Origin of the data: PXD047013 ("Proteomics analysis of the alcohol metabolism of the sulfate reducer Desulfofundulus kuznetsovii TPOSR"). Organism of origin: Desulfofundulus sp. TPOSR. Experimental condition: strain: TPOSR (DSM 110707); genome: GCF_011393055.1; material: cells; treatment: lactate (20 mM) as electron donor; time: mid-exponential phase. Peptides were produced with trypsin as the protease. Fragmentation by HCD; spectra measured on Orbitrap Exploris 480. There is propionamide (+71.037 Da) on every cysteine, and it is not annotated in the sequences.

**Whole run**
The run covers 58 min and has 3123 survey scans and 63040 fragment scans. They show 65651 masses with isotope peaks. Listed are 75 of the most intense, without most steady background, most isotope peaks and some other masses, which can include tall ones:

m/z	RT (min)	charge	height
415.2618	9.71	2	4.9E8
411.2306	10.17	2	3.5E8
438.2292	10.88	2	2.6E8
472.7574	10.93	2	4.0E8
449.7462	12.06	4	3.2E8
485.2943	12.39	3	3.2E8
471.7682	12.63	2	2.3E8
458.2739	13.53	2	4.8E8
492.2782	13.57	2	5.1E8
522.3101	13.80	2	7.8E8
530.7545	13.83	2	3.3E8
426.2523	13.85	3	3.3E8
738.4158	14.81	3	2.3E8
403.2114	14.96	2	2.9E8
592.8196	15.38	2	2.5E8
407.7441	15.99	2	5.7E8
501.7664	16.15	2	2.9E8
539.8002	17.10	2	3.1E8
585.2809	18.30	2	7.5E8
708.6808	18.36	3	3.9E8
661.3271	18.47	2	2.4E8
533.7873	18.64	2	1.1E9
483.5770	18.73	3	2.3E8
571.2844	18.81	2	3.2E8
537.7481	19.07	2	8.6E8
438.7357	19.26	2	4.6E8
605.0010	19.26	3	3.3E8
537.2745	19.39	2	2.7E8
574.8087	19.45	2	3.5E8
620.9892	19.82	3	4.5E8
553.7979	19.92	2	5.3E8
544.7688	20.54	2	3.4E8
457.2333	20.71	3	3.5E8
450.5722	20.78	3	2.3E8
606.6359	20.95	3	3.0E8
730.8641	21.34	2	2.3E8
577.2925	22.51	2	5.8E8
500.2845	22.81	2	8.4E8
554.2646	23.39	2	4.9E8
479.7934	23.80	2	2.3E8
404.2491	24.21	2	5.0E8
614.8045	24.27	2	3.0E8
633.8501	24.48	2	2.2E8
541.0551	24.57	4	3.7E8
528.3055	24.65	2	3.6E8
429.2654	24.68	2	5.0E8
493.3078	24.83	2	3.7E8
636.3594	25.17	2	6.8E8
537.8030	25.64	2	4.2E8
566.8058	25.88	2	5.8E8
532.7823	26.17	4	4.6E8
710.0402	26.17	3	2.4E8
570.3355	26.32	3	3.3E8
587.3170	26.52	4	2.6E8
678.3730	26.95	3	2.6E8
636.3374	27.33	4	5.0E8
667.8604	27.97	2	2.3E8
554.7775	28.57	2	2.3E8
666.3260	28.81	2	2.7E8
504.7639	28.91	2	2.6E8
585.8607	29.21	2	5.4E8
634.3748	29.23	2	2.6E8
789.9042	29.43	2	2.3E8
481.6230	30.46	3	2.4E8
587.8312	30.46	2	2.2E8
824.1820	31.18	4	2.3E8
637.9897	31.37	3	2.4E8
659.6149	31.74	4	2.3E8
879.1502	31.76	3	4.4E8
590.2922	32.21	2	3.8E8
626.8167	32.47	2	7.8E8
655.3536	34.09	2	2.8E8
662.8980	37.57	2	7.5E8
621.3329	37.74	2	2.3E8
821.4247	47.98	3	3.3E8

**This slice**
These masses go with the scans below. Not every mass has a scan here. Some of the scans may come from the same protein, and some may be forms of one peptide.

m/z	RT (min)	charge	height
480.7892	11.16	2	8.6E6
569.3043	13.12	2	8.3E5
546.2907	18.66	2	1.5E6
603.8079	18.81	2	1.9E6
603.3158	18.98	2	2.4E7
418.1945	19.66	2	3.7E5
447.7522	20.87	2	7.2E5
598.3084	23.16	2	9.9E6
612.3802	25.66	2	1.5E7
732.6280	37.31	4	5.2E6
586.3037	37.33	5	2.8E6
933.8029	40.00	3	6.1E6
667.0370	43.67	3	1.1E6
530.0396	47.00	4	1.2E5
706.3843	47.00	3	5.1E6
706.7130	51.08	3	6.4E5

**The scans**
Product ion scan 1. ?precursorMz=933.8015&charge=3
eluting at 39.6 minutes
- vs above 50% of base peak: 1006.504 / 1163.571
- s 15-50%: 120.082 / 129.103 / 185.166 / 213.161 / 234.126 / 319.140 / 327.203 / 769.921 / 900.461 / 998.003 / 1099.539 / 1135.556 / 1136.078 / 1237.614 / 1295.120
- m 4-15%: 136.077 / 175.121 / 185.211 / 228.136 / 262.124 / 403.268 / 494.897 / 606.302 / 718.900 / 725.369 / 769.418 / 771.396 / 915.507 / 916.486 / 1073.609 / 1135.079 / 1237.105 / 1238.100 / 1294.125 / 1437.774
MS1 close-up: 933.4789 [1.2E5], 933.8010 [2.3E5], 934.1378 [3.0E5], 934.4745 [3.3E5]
Call: VINFGAGEPDFDTPEHIKEAAMAAIR, probability 90%
From: Aminotransferase (SAMN02745219_00479, A0A1M6BQT0, Desulfofundulus thermosubterraneus)
Peak annotations: {"y1": 175.121, "y10": 1073.609, "y13²⁺": 718.900, "y14²⁺": 769.418, "y16²⁺": 900.461, "y18²⁺": 1006.504, "y20²⁺": 1099.539, "y22²⁺": 1163.571, "y23²⁺": 1237.105, "y24²⁺": 1294.125, "b2": 213.161, "b3": 327.203, "y18-NH3²⁺": 998.003, "a2": 185.166, "internal-IN": 228.136, "internal-NFG": 319.140, "imm. F": 120.082, "y14²⁺ isotope": 769.921, "y23²⁺ isotope": 1237.614}

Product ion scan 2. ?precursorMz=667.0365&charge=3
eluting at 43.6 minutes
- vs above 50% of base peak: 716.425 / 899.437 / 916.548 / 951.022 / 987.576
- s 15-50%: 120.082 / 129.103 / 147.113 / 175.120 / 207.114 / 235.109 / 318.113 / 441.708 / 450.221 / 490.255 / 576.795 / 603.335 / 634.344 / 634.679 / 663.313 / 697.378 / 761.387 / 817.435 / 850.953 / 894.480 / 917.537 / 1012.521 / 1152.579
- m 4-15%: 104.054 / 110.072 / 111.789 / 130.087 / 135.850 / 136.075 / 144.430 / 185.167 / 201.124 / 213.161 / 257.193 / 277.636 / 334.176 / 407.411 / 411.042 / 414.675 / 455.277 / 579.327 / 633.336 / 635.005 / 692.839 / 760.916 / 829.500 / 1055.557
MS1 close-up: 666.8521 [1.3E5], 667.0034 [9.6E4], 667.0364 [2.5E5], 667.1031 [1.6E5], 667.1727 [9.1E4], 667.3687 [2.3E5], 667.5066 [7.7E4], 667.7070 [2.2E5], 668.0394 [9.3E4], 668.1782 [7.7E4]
Call: GRQINGASDLASLLLDEVK, probability 99%
From: Aminotransferase (SAMN02745219_00479, A0A1M6BQT0, Desulfofundulus thermosubterraneus)
Peak annotations: {"y1": 147.113, "y4": 490.255, "y5": 603.335, "y6": 716.425, "y7": 829.500, "y8": 916.548, "y9": 987.576, "b4": 455.277, "b7": 697.378, "b9": 899.437, "b9²⁺": 450.221, "b10": 1012.521, "y1-H2O": 129.103, "y1-NH3": 130.087, "b9-NH3²⁺": 441.708, "b12-H2O": 1152.579, "b12-H2O²⁺": 576.795, "b13-H2O²⁺": 633.336, "internal-SL": 201.124}

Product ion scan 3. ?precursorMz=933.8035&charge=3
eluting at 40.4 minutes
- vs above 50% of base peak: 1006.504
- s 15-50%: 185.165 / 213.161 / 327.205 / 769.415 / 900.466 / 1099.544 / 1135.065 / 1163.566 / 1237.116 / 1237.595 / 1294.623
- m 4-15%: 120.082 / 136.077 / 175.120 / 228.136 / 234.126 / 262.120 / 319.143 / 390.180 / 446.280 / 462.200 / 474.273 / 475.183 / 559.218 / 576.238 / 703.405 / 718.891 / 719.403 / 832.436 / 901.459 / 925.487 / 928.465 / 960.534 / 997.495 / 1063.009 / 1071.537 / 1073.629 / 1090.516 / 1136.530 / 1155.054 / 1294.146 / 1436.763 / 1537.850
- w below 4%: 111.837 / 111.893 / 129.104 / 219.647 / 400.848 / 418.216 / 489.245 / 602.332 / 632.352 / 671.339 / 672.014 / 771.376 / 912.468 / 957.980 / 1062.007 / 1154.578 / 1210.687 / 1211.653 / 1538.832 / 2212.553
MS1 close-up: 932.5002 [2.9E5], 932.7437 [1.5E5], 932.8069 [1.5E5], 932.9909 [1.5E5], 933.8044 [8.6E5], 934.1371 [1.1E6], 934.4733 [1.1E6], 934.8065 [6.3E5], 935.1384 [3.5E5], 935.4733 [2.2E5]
The same precursor as scan 1. Recurring here: scan 1's y13²⁺, y14²⁺, y16²⁺, y18²⁺, y20²⁺, y22²⁺, y23²⁺ and y24²⁺.
Call: VINFGAGEPDFDTPEHIKEAAMAAIR, probability 99%
From: Aminotransferase (SAMN02745219_00479, A0A1M6BQT0, Desulfofundulus thermosubterraneus)
Peak annotations: {"y1": 175.120, "y6": 632.352, "y7": 703.405, "y8": 832.436, "y9": 960.534, "y10": 1073.629, "y11": 1210.687, "y13": 1436.763, "y13²⁺": 718.891, "y14": 1537.850, "y14²⁺": 769.415, "y16²⁺": 900.466, "y17²⁺": 957.980, "y18²⁺": 1006.504, "y20²⁺": 1099.544, "y21²⁺": 1135.065, "y22²⁺": 1163.566, "y23²⁺": 1237.116, "y24²⁺": 1294.146, "b2": 213.161, "b3": 327.205, "b4": 474.273, "b6": 602.332, "y18-H2O²⁺": 997.495, "y19-H2O²⁺": 1062.007, "y20-H2O²⁺": 1090.516, "y22-H2O²⁺": 1154.578, "y22-NH3²⁺": 1155.054, "b8-NH3": 771.376, "a2": 185.165, "a4": 446.280, "internal-IN": 228.136, "internal-NF-CO": 234.126, "internal-NF": 262.120, "internal-NFG": 319.143, "internal-NFGA": 390.180, "internal-PDFD": 475.183, "imm. F": 120.082}

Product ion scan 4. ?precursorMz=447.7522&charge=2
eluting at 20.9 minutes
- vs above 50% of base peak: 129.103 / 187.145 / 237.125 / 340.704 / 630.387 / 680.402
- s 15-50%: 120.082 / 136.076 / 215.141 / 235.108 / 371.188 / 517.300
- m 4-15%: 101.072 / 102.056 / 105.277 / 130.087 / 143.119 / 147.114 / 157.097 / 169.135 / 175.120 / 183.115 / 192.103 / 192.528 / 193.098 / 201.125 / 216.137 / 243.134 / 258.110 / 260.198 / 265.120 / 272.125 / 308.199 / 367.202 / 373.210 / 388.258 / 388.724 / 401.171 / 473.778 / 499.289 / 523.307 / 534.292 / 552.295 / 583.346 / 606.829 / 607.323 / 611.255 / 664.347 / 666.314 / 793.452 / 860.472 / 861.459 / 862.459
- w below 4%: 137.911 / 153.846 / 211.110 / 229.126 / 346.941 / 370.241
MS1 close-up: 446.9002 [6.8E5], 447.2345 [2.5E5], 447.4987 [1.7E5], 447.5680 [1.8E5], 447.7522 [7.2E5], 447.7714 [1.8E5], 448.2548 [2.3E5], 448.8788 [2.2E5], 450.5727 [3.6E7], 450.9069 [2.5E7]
Call: TYLEQIK, probability 99%
From: Aminotransferase (SAMN02745219_00479, A0A1M6BQT0, Desulfofundulus thermosubterraneus)
Peak annotations: {"y1": 147.114, "y2": 260.198, "y3": 388.258, "y4": 517.300, "y5": 630.387, "y6": 793.452, "b2": 265.120, "y1-H2O": 129.103, "y1-NH3": 130.087, "y4-H2O": 499.289, "a2": 237.125, "imm. Q": 101.072, "imm. E": 102.056, "imm. Y": 136.076}

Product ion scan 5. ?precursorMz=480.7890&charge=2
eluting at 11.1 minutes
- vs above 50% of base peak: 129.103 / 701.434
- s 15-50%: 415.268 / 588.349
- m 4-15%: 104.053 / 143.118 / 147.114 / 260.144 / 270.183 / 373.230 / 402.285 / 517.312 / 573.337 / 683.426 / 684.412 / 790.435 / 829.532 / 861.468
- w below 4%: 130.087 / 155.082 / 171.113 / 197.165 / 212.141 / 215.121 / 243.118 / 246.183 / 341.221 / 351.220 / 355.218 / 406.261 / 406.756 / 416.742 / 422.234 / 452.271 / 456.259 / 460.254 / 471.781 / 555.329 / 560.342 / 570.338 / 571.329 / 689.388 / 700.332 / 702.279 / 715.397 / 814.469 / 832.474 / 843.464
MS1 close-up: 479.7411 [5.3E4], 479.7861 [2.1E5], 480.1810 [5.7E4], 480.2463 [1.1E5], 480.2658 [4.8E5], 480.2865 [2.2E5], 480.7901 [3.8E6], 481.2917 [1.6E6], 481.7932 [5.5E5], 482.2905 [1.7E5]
Call: MKLADRVK, probability 99%
From: Aminotransferase (SAMN02745219_00479, A0A1M6BQT0, Desulfofundulus thermosubterraneus)
Peak annotations: {"y1": 147.114, "y2": 246.183, "y3": 402.285, "y4": 517.312, "y5": 588.349, "y6": 701.434, "y6²⁺": 351.220, "y7": 829.532, "y7²⁺": 415.268, "b2": 260.144, "b3": 373.230, "b6": 715.397, "b7": 814.469, "y1-H2O": 129.103, "y1-NH3": 130.087, "y5-H2O": 570.338, "y5-NH3": 571.329, "y6-H2O": 683.426, "y6-NH3": 684.412, "y7-H2O²⁺": 406.261, "y7-NH3²⁺": 406.756, "b2-NH3": 243.118, "b3-H2O": 355.218, "precursor-H2O²⁺": 471.781, "internal-LADR": 456.259, "imm. M": 104.053}

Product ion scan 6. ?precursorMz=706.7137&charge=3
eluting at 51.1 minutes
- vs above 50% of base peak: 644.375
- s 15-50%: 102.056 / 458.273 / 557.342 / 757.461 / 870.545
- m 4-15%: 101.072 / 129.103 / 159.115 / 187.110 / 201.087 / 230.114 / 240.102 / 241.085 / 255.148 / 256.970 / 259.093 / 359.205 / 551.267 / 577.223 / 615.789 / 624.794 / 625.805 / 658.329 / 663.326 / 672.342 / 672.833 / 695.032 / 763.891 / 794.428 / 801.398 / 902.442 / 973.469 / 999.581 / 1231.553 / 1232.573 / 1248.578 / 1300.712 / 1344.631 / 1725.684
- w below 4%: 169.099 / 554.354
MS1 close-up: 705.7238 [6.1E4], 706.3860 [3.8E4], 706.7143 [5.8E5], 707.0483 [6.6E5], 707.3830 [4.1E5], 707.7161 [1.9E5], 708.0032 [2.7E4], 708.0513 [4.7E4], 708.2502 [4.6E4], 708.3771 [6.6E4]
Call: QEN(deam)GFKLTAEELLSVVSPR, probability 98%
From: Aminotransferase (SAMN02745219_00479, A0A1M6BQT0, Desulfofundulus thermosubterraneus)
Peak annotations: {"y3": 359.205, "y4": 458.273, "y5": 557.342, "y6": 644.375, "y7": 757.461, "y8": 870.545, "y9": 999.581, "y12": 1300.712, "b5": 577.223, "b11": 1248.578, "b11²⁺": 624.794, "y2-NH3": 255.148, "b2-H2O": 240.102, "b2-NH3": 241.085, "b9-NH3": 973.469, "b10-H2O²⁺": 551.267, "b11-NH3": 1231.553, "b11-H2O²⁺": 615.789, "b12-NH3": 1344.631, "a1": 101.072, "a2": 230.114, "internal-SV-CO": 159.115, "internal-SV-H2O": 169.099, "internal-SV": 187.110, "internal-AE": 201.087, "internal-EE": 259.093, "imm. E": 102.056}

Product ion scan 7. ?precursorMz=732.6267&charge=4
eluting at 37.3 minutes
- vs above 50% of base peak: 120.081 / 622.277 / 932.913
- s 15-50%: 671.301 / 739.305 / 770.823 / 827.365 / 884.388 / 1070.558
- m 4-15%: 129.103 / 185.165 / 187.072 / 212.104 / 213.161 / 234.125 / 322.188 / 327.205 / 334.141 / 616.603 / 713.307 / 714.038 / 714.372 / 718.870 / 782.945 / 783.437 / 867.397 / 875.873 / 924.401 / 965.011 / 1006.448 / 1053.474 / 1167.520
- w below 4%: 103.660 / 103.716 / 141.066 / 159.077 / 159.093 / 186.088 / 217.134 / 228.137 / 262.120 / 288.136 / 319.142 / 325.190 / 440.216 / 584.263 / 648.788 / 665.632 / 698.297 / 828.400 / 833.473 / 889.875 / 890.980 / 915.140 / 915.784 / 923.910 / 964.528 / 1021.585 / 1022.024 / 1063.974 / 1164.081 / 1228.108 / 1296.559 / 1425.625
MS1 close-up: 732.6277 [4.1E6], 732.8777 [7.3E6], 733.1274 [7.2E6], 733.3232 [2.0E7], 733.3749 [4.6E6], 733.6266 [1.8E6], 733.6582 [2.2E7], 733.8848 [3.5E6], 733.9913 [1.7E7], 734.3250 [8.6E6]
Against scan 3, the neutral mass is about 128.09 Da heavier. The peaks in common include scan 3's b2 and b3. Moved by the same mass, divided by the ion's charge: scan 3's y13²⁺ to 782.945 (y14²⁺ here), y14²⁺ to 833.473 (y15²⁺ here), y16²⁺ to 964.528 (y17²⁺ here), y17²⁺ to 1022.024 (y18²⁺ here), y18²⁺ to 1070.558 (y19²⁺ here).
Call: VINFGAGEPDFDTPEHIKEAAMAAIRK, probability 90%
From: Aminotransferase (SAMN02745219_00479, A0A1M6BQT0, Desulfofundulus thermosubterraneus)
Peak annotations: {"y14²⁺": 782.945, "y15²⁺": 833.473, "y16²⁺": 890.980, "y17²⁺": 964.528, "y18²⁺": 1022.024, "y19²⁺": 1070.558, "y19³⁺": 714.038, "b2": 213.161, "b3": 327.205, "y1-H2O": 129.103, "a2": 185.165, "imm. F": 120.081, "y19³⁺ isotope": 714.372}

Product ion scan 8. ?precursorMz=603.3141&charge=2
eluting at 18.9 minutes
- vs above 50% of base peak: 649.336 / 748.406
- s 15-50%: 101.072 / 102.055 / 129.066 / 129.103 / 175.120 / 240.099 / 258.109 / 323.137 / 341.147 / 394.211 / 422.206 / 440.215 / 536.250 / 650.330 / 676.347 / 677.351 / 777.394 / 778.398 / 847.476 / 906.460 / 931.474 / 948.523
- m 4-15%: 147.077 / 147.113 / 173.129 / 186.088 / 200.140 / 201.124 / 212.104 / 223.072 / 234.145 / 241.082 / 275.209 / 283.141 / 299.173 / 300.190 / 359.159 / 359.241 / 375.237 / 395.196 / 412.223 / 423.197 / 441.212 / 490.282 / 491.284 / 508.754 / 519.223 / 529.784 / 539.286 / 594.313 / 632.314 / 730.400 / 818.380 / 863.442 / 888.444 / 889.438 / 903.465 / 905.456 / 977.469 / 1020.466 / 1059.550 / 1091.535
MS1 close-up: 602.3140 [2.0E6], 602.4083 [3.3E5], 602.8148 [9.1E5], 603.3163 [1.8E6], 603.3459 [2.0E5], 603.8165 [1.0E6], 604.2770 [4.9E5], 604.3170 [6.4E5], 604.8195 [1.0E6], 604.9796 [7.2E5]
Call: EQTVVINGMSK, probability 99%
From: Aminotransferase (SAMN02745219_00479, A0A1M6BQT0, Desulfofundulus thermosubterraneus)
Peak annotations: {"y1": 147.113, "y2": 234.145, "y4": 422.206, "y5": 536.250, "y6": 649.336, "y7": 748.406, "y8": 847.476, "y9": 948.523, "b2": 258.109, "b3": 359.159, "y1-H2O": 129.103, "y5-NH3": 519.223, "y6-NH3": 632.314, "y7-H2O": 730.400, "y10-NH3": 1059.550, "y10-H2O²⁺": 529.784, "b2-H2O": 240.099, "b2-NH3": 241.082, "b3-H2O": 341.147, "b4-H2O": 440.215, "b5-H2O": 539.286, "a1": 102.055, "precursor-H2O²⁺": 594.313, "internal-TV-CO": 173.129, "internal-TV": 201.124, "internal-TVV": 300.190, "imm. Q": 101.072}
Probably mixed in: LGQQTGEMALR, charge 2, m/z 602.31; its peaks: y1 175.120, b3 299.173, y3 359.241, y4 490.282, y6 676.347, y7 777.394, y8 905.456

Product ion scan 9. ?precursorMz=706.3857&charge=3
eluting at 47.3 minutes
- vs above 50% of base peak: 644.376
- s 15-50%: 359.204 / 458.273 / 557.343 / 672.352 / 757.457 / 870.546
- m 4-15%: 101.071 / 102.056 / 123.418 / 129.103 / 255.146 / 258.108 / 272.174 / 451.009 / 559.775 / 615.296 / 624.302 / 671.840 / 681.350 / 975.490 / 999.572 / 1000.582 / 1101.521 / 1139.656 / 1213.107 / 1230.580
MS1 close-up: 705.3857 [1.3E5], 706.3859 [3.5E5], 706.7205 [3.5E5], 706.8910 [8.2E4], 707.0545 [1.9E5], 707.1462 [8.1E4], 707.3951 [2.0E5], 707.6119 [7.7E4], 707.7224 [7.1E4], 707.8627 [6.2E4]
Against scan 6, this peptide measures about 0.98 Da lighter. Shared peaks include scan 6's y3, y4, y5, y6, y7, y8 and y9. Shifted by that mass, divided by the ion's charge: scan 6's b11²⁺ to 624.302.
Call: QENGFKLTAEELLSVVSPR, probability 99%
From: Aminotransferase (SAMN02745219_00479, A0A1M6BQT0, Desulfofundulus thermosubterraneus)
Peak annotations: {"y2": 272.174, "y3": 359.204, "y4": 458.273, "y5": 557.343, "y6": 644.376, "y7": 757.457, "y8": 870.546, "y9": 999.572, "b2": 258.108, "b10²⁺": 559.775, "b11²⁺": 624.302, "y2-NH3": 255.146, "b10-NH3": 1101.521, "b11-NH3": 1230.580, "b11-H2O²⁺": 615.296, "b12-H2O²⁺": 671.840, "a1": 101.071, "imm. E": 102.056, "y9 isotope": 1000.582}

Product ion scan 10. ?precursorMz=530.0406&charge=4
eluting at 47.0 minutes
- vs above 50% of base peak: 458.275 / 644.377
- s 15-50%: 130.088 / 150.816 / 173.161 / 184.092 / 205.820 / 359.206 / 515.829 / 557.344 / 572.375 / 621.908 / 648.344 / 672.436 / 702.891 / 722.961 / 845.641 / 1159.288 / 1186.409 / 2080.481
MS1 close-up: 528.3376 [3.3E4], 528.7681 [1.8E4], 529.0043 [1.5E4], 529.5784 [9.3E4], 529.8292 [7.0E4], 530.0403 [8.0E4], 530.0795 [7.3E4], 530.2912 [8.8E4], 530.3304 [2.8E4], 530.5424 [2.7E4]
Same neutral mass as scan 9, at another charge and at about the same time. Shared peaks include that scan's y3, y4, y5 and y6.
Call: QENGFKLTAEELLSVVSPR, probability 60%; else none of these, probability 40%
From: Aminotransferase (SAMN02745219_00479, A0A1M6BQT0, Desulfofundulus thermosubterraneus), if the peptide is right
Peak annotations: {"y3": 359.206, "y4": 458.275, "y5": 557.344, "y6": 644.377}

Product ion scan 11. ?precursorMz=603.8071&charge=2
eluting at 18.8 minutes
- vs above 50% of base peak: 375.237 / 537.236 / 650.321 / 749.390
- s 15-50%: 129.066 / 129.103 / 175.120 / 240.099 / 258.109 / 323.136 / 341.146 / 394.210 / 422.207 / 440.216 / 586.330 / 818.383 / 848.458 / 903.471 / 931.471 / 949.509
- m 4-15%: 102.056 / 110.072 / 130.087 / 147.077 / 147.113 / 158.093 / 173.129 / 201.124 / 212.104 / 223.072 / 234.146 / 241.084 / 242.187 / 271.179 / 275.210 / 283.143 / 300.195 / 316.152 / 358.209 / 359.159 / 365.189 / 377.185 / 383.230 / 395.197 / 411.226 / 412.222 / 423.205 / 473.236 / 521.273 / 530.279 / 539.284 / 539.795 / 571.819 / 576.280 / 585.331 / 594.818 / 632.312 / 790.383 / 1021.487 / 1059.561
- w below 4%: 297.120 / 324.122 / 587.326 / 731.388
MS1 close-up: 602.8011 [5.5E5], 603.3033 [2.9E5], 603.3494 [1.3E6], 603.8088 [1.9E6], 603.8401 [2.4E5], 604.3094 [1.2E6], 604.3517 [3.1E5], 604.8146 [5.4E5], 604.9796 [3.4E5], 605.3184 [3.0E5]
Against scan 8, the neutral mass is about 0.99 Da heavier. Recurring here: scan 8's b2, b3, y1, y2 and y4. Moved by the same mass: that scan's y5 to 537.236, y6 to 650.321, y7 to 749.390, y8 to 848.458, y9 to 949.509.
Call: EQTVVIN(deam)GMSK, probability 99%
From: Aminotransferase (SAMN02745219_00479, A0A1M6BQT0, Desulfofundulus thermosubterraneus)
Peak annotations: {"y1": 147.113, "y2": 234.146, "y3": 365.189, "y4": 422.207, "y5": 537.236, "y6": 650.321, "y7": 749.390, "y8": 848.458, "y9": 949.509, "y10²⁺": 539.284, "b2": 258.109, "b3": 359.159, "y1-H2O": 129.103, "y1-NH3": 130.087, "y6-H2O": 632.312, "y7-H2O": 731.388, "y10-H2O": 1059.561, "y10-H2O²⁺": 530.279, "b2-H2O": 240.099, "b2-NH3": 241.084, "b3-H2O": 341.146, "b4-H2O": 440.216, "a1": 102.056, "internal-TV-CO": 173.129, "internal-TV": 201.124, "internal-TVV": 300.195}

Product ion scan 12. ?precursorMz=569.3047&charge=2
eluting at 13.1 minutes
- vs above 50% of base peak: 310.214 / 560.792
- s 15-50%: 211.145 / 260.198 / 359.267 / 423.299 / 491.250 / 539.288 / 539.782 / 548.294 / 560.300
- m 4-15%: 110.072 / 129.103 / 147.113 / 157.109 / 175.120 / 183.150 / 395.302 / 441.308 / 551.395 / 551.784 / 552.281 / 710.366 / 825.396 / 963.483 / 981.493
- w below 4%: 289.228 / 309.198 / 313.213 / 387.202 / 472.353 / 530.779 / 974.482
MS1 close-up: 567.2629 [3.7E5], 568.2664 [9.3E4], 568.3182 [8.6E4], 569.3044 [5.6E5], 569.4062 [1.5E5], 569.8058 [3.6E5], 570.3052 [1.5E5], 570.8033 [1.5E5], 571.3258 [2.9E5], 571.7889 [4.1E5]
Call: RRDYMLQR, probability 95%
From: Aminotransferase (SAMN02745219_00479, A0A1M6BQT0, Desulfofundulus thermosubterraneus)
Peak annotations: {"y1": 175.120, "y5": 710.366, "y6": 825.396, "y7": 981.493, "y7²⁺": 491.250, "b2": 313.213, "b7": 963.483, "y1-H2O": 157.109, "precursor-H2O²⁺": 560.300, "precursor-NH3²⁺": 560.792}

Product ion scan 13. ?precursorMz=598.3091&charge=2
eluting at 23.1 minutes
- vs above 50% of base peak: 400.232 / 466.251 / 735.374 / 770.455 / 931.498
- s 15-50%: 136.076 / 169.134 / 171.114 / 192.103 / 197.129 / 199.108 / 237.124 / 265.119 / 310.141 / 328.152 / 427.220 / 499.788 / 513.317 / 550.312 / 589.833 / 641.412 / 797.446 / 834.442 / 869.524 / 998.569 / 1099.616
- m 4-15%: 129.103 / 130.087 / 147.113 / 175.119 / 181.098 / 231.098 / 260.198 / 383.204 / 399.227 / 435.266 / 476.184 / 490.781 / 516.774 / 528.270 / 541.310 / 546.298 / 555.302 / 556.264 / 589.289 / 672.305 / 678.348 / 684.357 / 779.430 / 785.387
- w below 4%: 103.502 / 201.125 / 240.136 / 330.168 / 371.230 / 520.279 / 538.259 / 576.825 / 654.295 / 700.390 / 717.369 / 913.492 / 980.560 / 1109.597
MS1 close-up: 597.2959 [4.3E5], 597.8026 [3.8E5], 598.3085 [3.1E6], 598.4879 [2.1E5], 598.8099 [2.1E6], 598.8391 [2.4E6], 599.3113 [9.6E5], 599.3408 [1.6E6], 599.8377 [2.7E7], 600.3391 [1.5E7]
Call: YTPVGGTMELK, probability 99%
From: Aminotransferase (SAMN02745219_00479, A0A1M6BQT0, Desulfofundulus thermosubterraneus)
Peak annotations: {"y1": 147.113, "y2": 260.198, "y4": 520.279, "y6": 678.348, "y7": 735.374, "y8": 834.442, "y9": 931.498, "y9²⁺": 466.251, "y10²⁺": 516.774, "b2": 265.119, "y1-H2O": 129.103, "y1-NH3": 130.087, "y3-H2O": 371.230, "y7-H2O": 717.369, "y9-H2O": 913.492, "a2": 237.124, "imm. Y": 136.076}

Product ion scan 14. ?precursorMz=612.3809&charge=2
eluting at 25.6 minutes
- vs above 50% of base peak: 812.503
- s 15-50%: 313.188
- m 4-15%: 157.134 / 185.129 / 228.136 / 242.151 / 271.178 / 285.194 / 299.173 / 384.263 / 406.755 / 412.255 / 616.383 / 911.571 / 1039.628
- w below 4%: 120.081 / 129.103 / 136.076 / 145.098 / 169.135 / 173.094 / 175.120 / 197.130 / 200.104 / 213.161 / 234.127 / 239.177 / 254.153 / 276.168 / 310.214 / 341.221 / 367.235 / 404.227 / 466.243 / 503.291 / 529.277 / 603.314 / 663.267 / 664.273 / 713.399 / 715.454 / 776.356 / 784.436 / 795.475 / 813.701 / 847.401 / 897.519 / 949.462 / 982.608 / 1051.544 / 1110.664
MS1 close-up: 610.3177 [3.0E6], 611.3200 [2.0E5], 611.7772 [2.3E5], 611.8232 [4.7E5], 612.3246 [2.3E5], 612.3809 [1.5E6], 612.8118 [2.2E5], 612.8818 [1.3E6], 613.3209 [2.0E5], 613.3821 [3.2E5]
Call: LAGAVPVIVQTR, probability 99%
From: Aminotransferase (SAMN02745219_00479, A0A1M6BQT0, Desulfofundulus thermosubterraneus)
Peak annotations: {"y1": 175.120, "y2": 276.168, "y3": 404.227, "y4": 503.291, "y5": 616.383, "y6": 715.454, "y7": 812.503, "y7²⁺": 406.755, "y8": 911.571, "y9": 982.608, "y10": 1039.628, "y11": 1110.664, "b2": 185.129, "b3": 242.151, "b4": 313.188, "b5": 412.255, "y7-NH3": 795.475, "a2": 157.134, "a4": 285.194, "a5": 384.263, "internal-VP-CO": 169.135, "internal-VP": 197.130, "internal-AGA": 200.104, "internal-VI": 213.161, "internal-VQ": 228.136, "internal-AGAV": 299.173, "internal-PVI": 310.214, "internal-IVQ": 341.221, "internal-AVPV": 367.235}

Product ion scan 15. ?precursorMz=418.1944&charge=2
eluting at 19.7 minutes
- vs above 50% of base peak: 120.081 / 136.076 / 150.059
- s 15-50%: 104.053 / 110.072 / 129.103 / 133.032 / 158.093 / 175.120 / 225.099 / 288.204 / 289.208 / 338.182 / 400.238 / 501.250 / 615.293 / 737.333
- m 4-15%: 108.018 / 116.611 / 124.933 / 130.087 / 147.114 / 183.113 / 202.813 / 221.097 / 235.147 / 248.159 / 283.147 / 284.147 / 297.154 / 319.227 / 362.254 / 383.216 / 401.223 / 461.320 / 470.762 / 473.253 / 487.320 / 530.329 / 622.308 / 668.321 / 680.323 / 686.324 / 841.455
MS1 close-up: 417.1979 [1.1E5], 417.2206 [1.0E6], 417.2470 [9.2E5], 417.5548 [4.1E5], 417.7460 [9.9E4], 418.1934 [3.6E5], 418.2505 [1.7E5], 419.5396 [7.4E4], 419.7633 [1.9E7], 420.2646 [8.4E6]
Call: HSLYNAM, probability 95%
From: Aminotransferase (SAMN02745219_00479, A0A1M6BQT0, Desulfofundulus thermosubterraneus)
Peak annotations: {"y1": 150.059, "y2": 221.097, "b2": 225.099, "b3": 338.182, "b4": 501.250, "b5": 615.293, "b6": 686.324, "b6-H2O": 668.321, "a4": 473.253, "imm. M": 104.053, "imm. H": 110.072, "imm. Y": 136.076}

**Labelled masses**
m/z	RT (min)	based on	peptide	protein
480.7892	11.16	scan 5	MKLADRVK	Aminotransferase (A0A1M6BQT0)
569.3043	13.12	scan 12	RRDYMLQR	Aminotransferase (A0A1M6BQT0)
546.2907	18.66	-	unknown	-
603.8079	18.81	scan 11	EQTVVIN(deam)GMSK	Aminotransferase (A0A1M6BQT0)
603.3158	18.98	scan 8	EQTVVINGMSK	Aminotransferase (A0A1M6BQT0)
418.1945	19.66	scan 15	HSLYNAM	Aminotransferase (A0A1M6BQT0)
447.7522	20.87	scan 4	TYLEQIK	Aminotransferase (A0A1M6BQT0)
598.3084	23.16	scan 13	YTPVGGTMELK	Aminotransferase (A0A1M6BQT0)
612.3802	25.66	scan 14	LAGAVPVIVQTR	Aminotransferase (A0A1M6BQT0)
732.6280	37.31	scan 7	VINFGAGEPDFDTPEHIKEAAMAAIRK	Aminotransferase (A0A1M6BQT0)
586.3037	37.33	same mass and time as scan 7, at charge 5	VINFGAGEPDFDTPEHIKEAAMAAIRK	Aminotransferase (A0A1M6BQT0)
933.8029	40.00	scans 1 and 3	VINFGAGEPDFDTPEHIKEAAMAAIR	Aminotransferase (A0A1M6BQT0)
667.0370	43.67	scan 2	GRQINGASDLASLLLDEVK	Aminotransferase (A0A1M6BQT0)
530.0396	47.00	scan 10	QENGFKLTAEELLSVVSPR (uncertain)	Aminotransferase (A0A1M6BQT0), if the peptide is right
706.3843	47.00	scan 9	QENGFKLTAEELLSVVSPR	Aminotransferase (A0A1M6BQT0)
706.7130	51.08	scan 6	QEN(deam)GFKLTAEELLSVVSPR	Aminotransferase (A0A1M6BQT0)

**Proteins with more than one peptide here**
- Scans 1, 2, 3, 4, 5, 6, 7, 8, 9, 11, 12, 13, 14 and 15: 11 peptides of Aminotransferase (SAMN02745219_00479, A0A1M6BQT0, Desulfofundulus thermosubterraneus). These scans cover residues 1-8, 32-58, 63-73, 101-107, 126-163, 227-237, 299-306 and 338-356 of its 397 residues. Scan 10 may belong here too.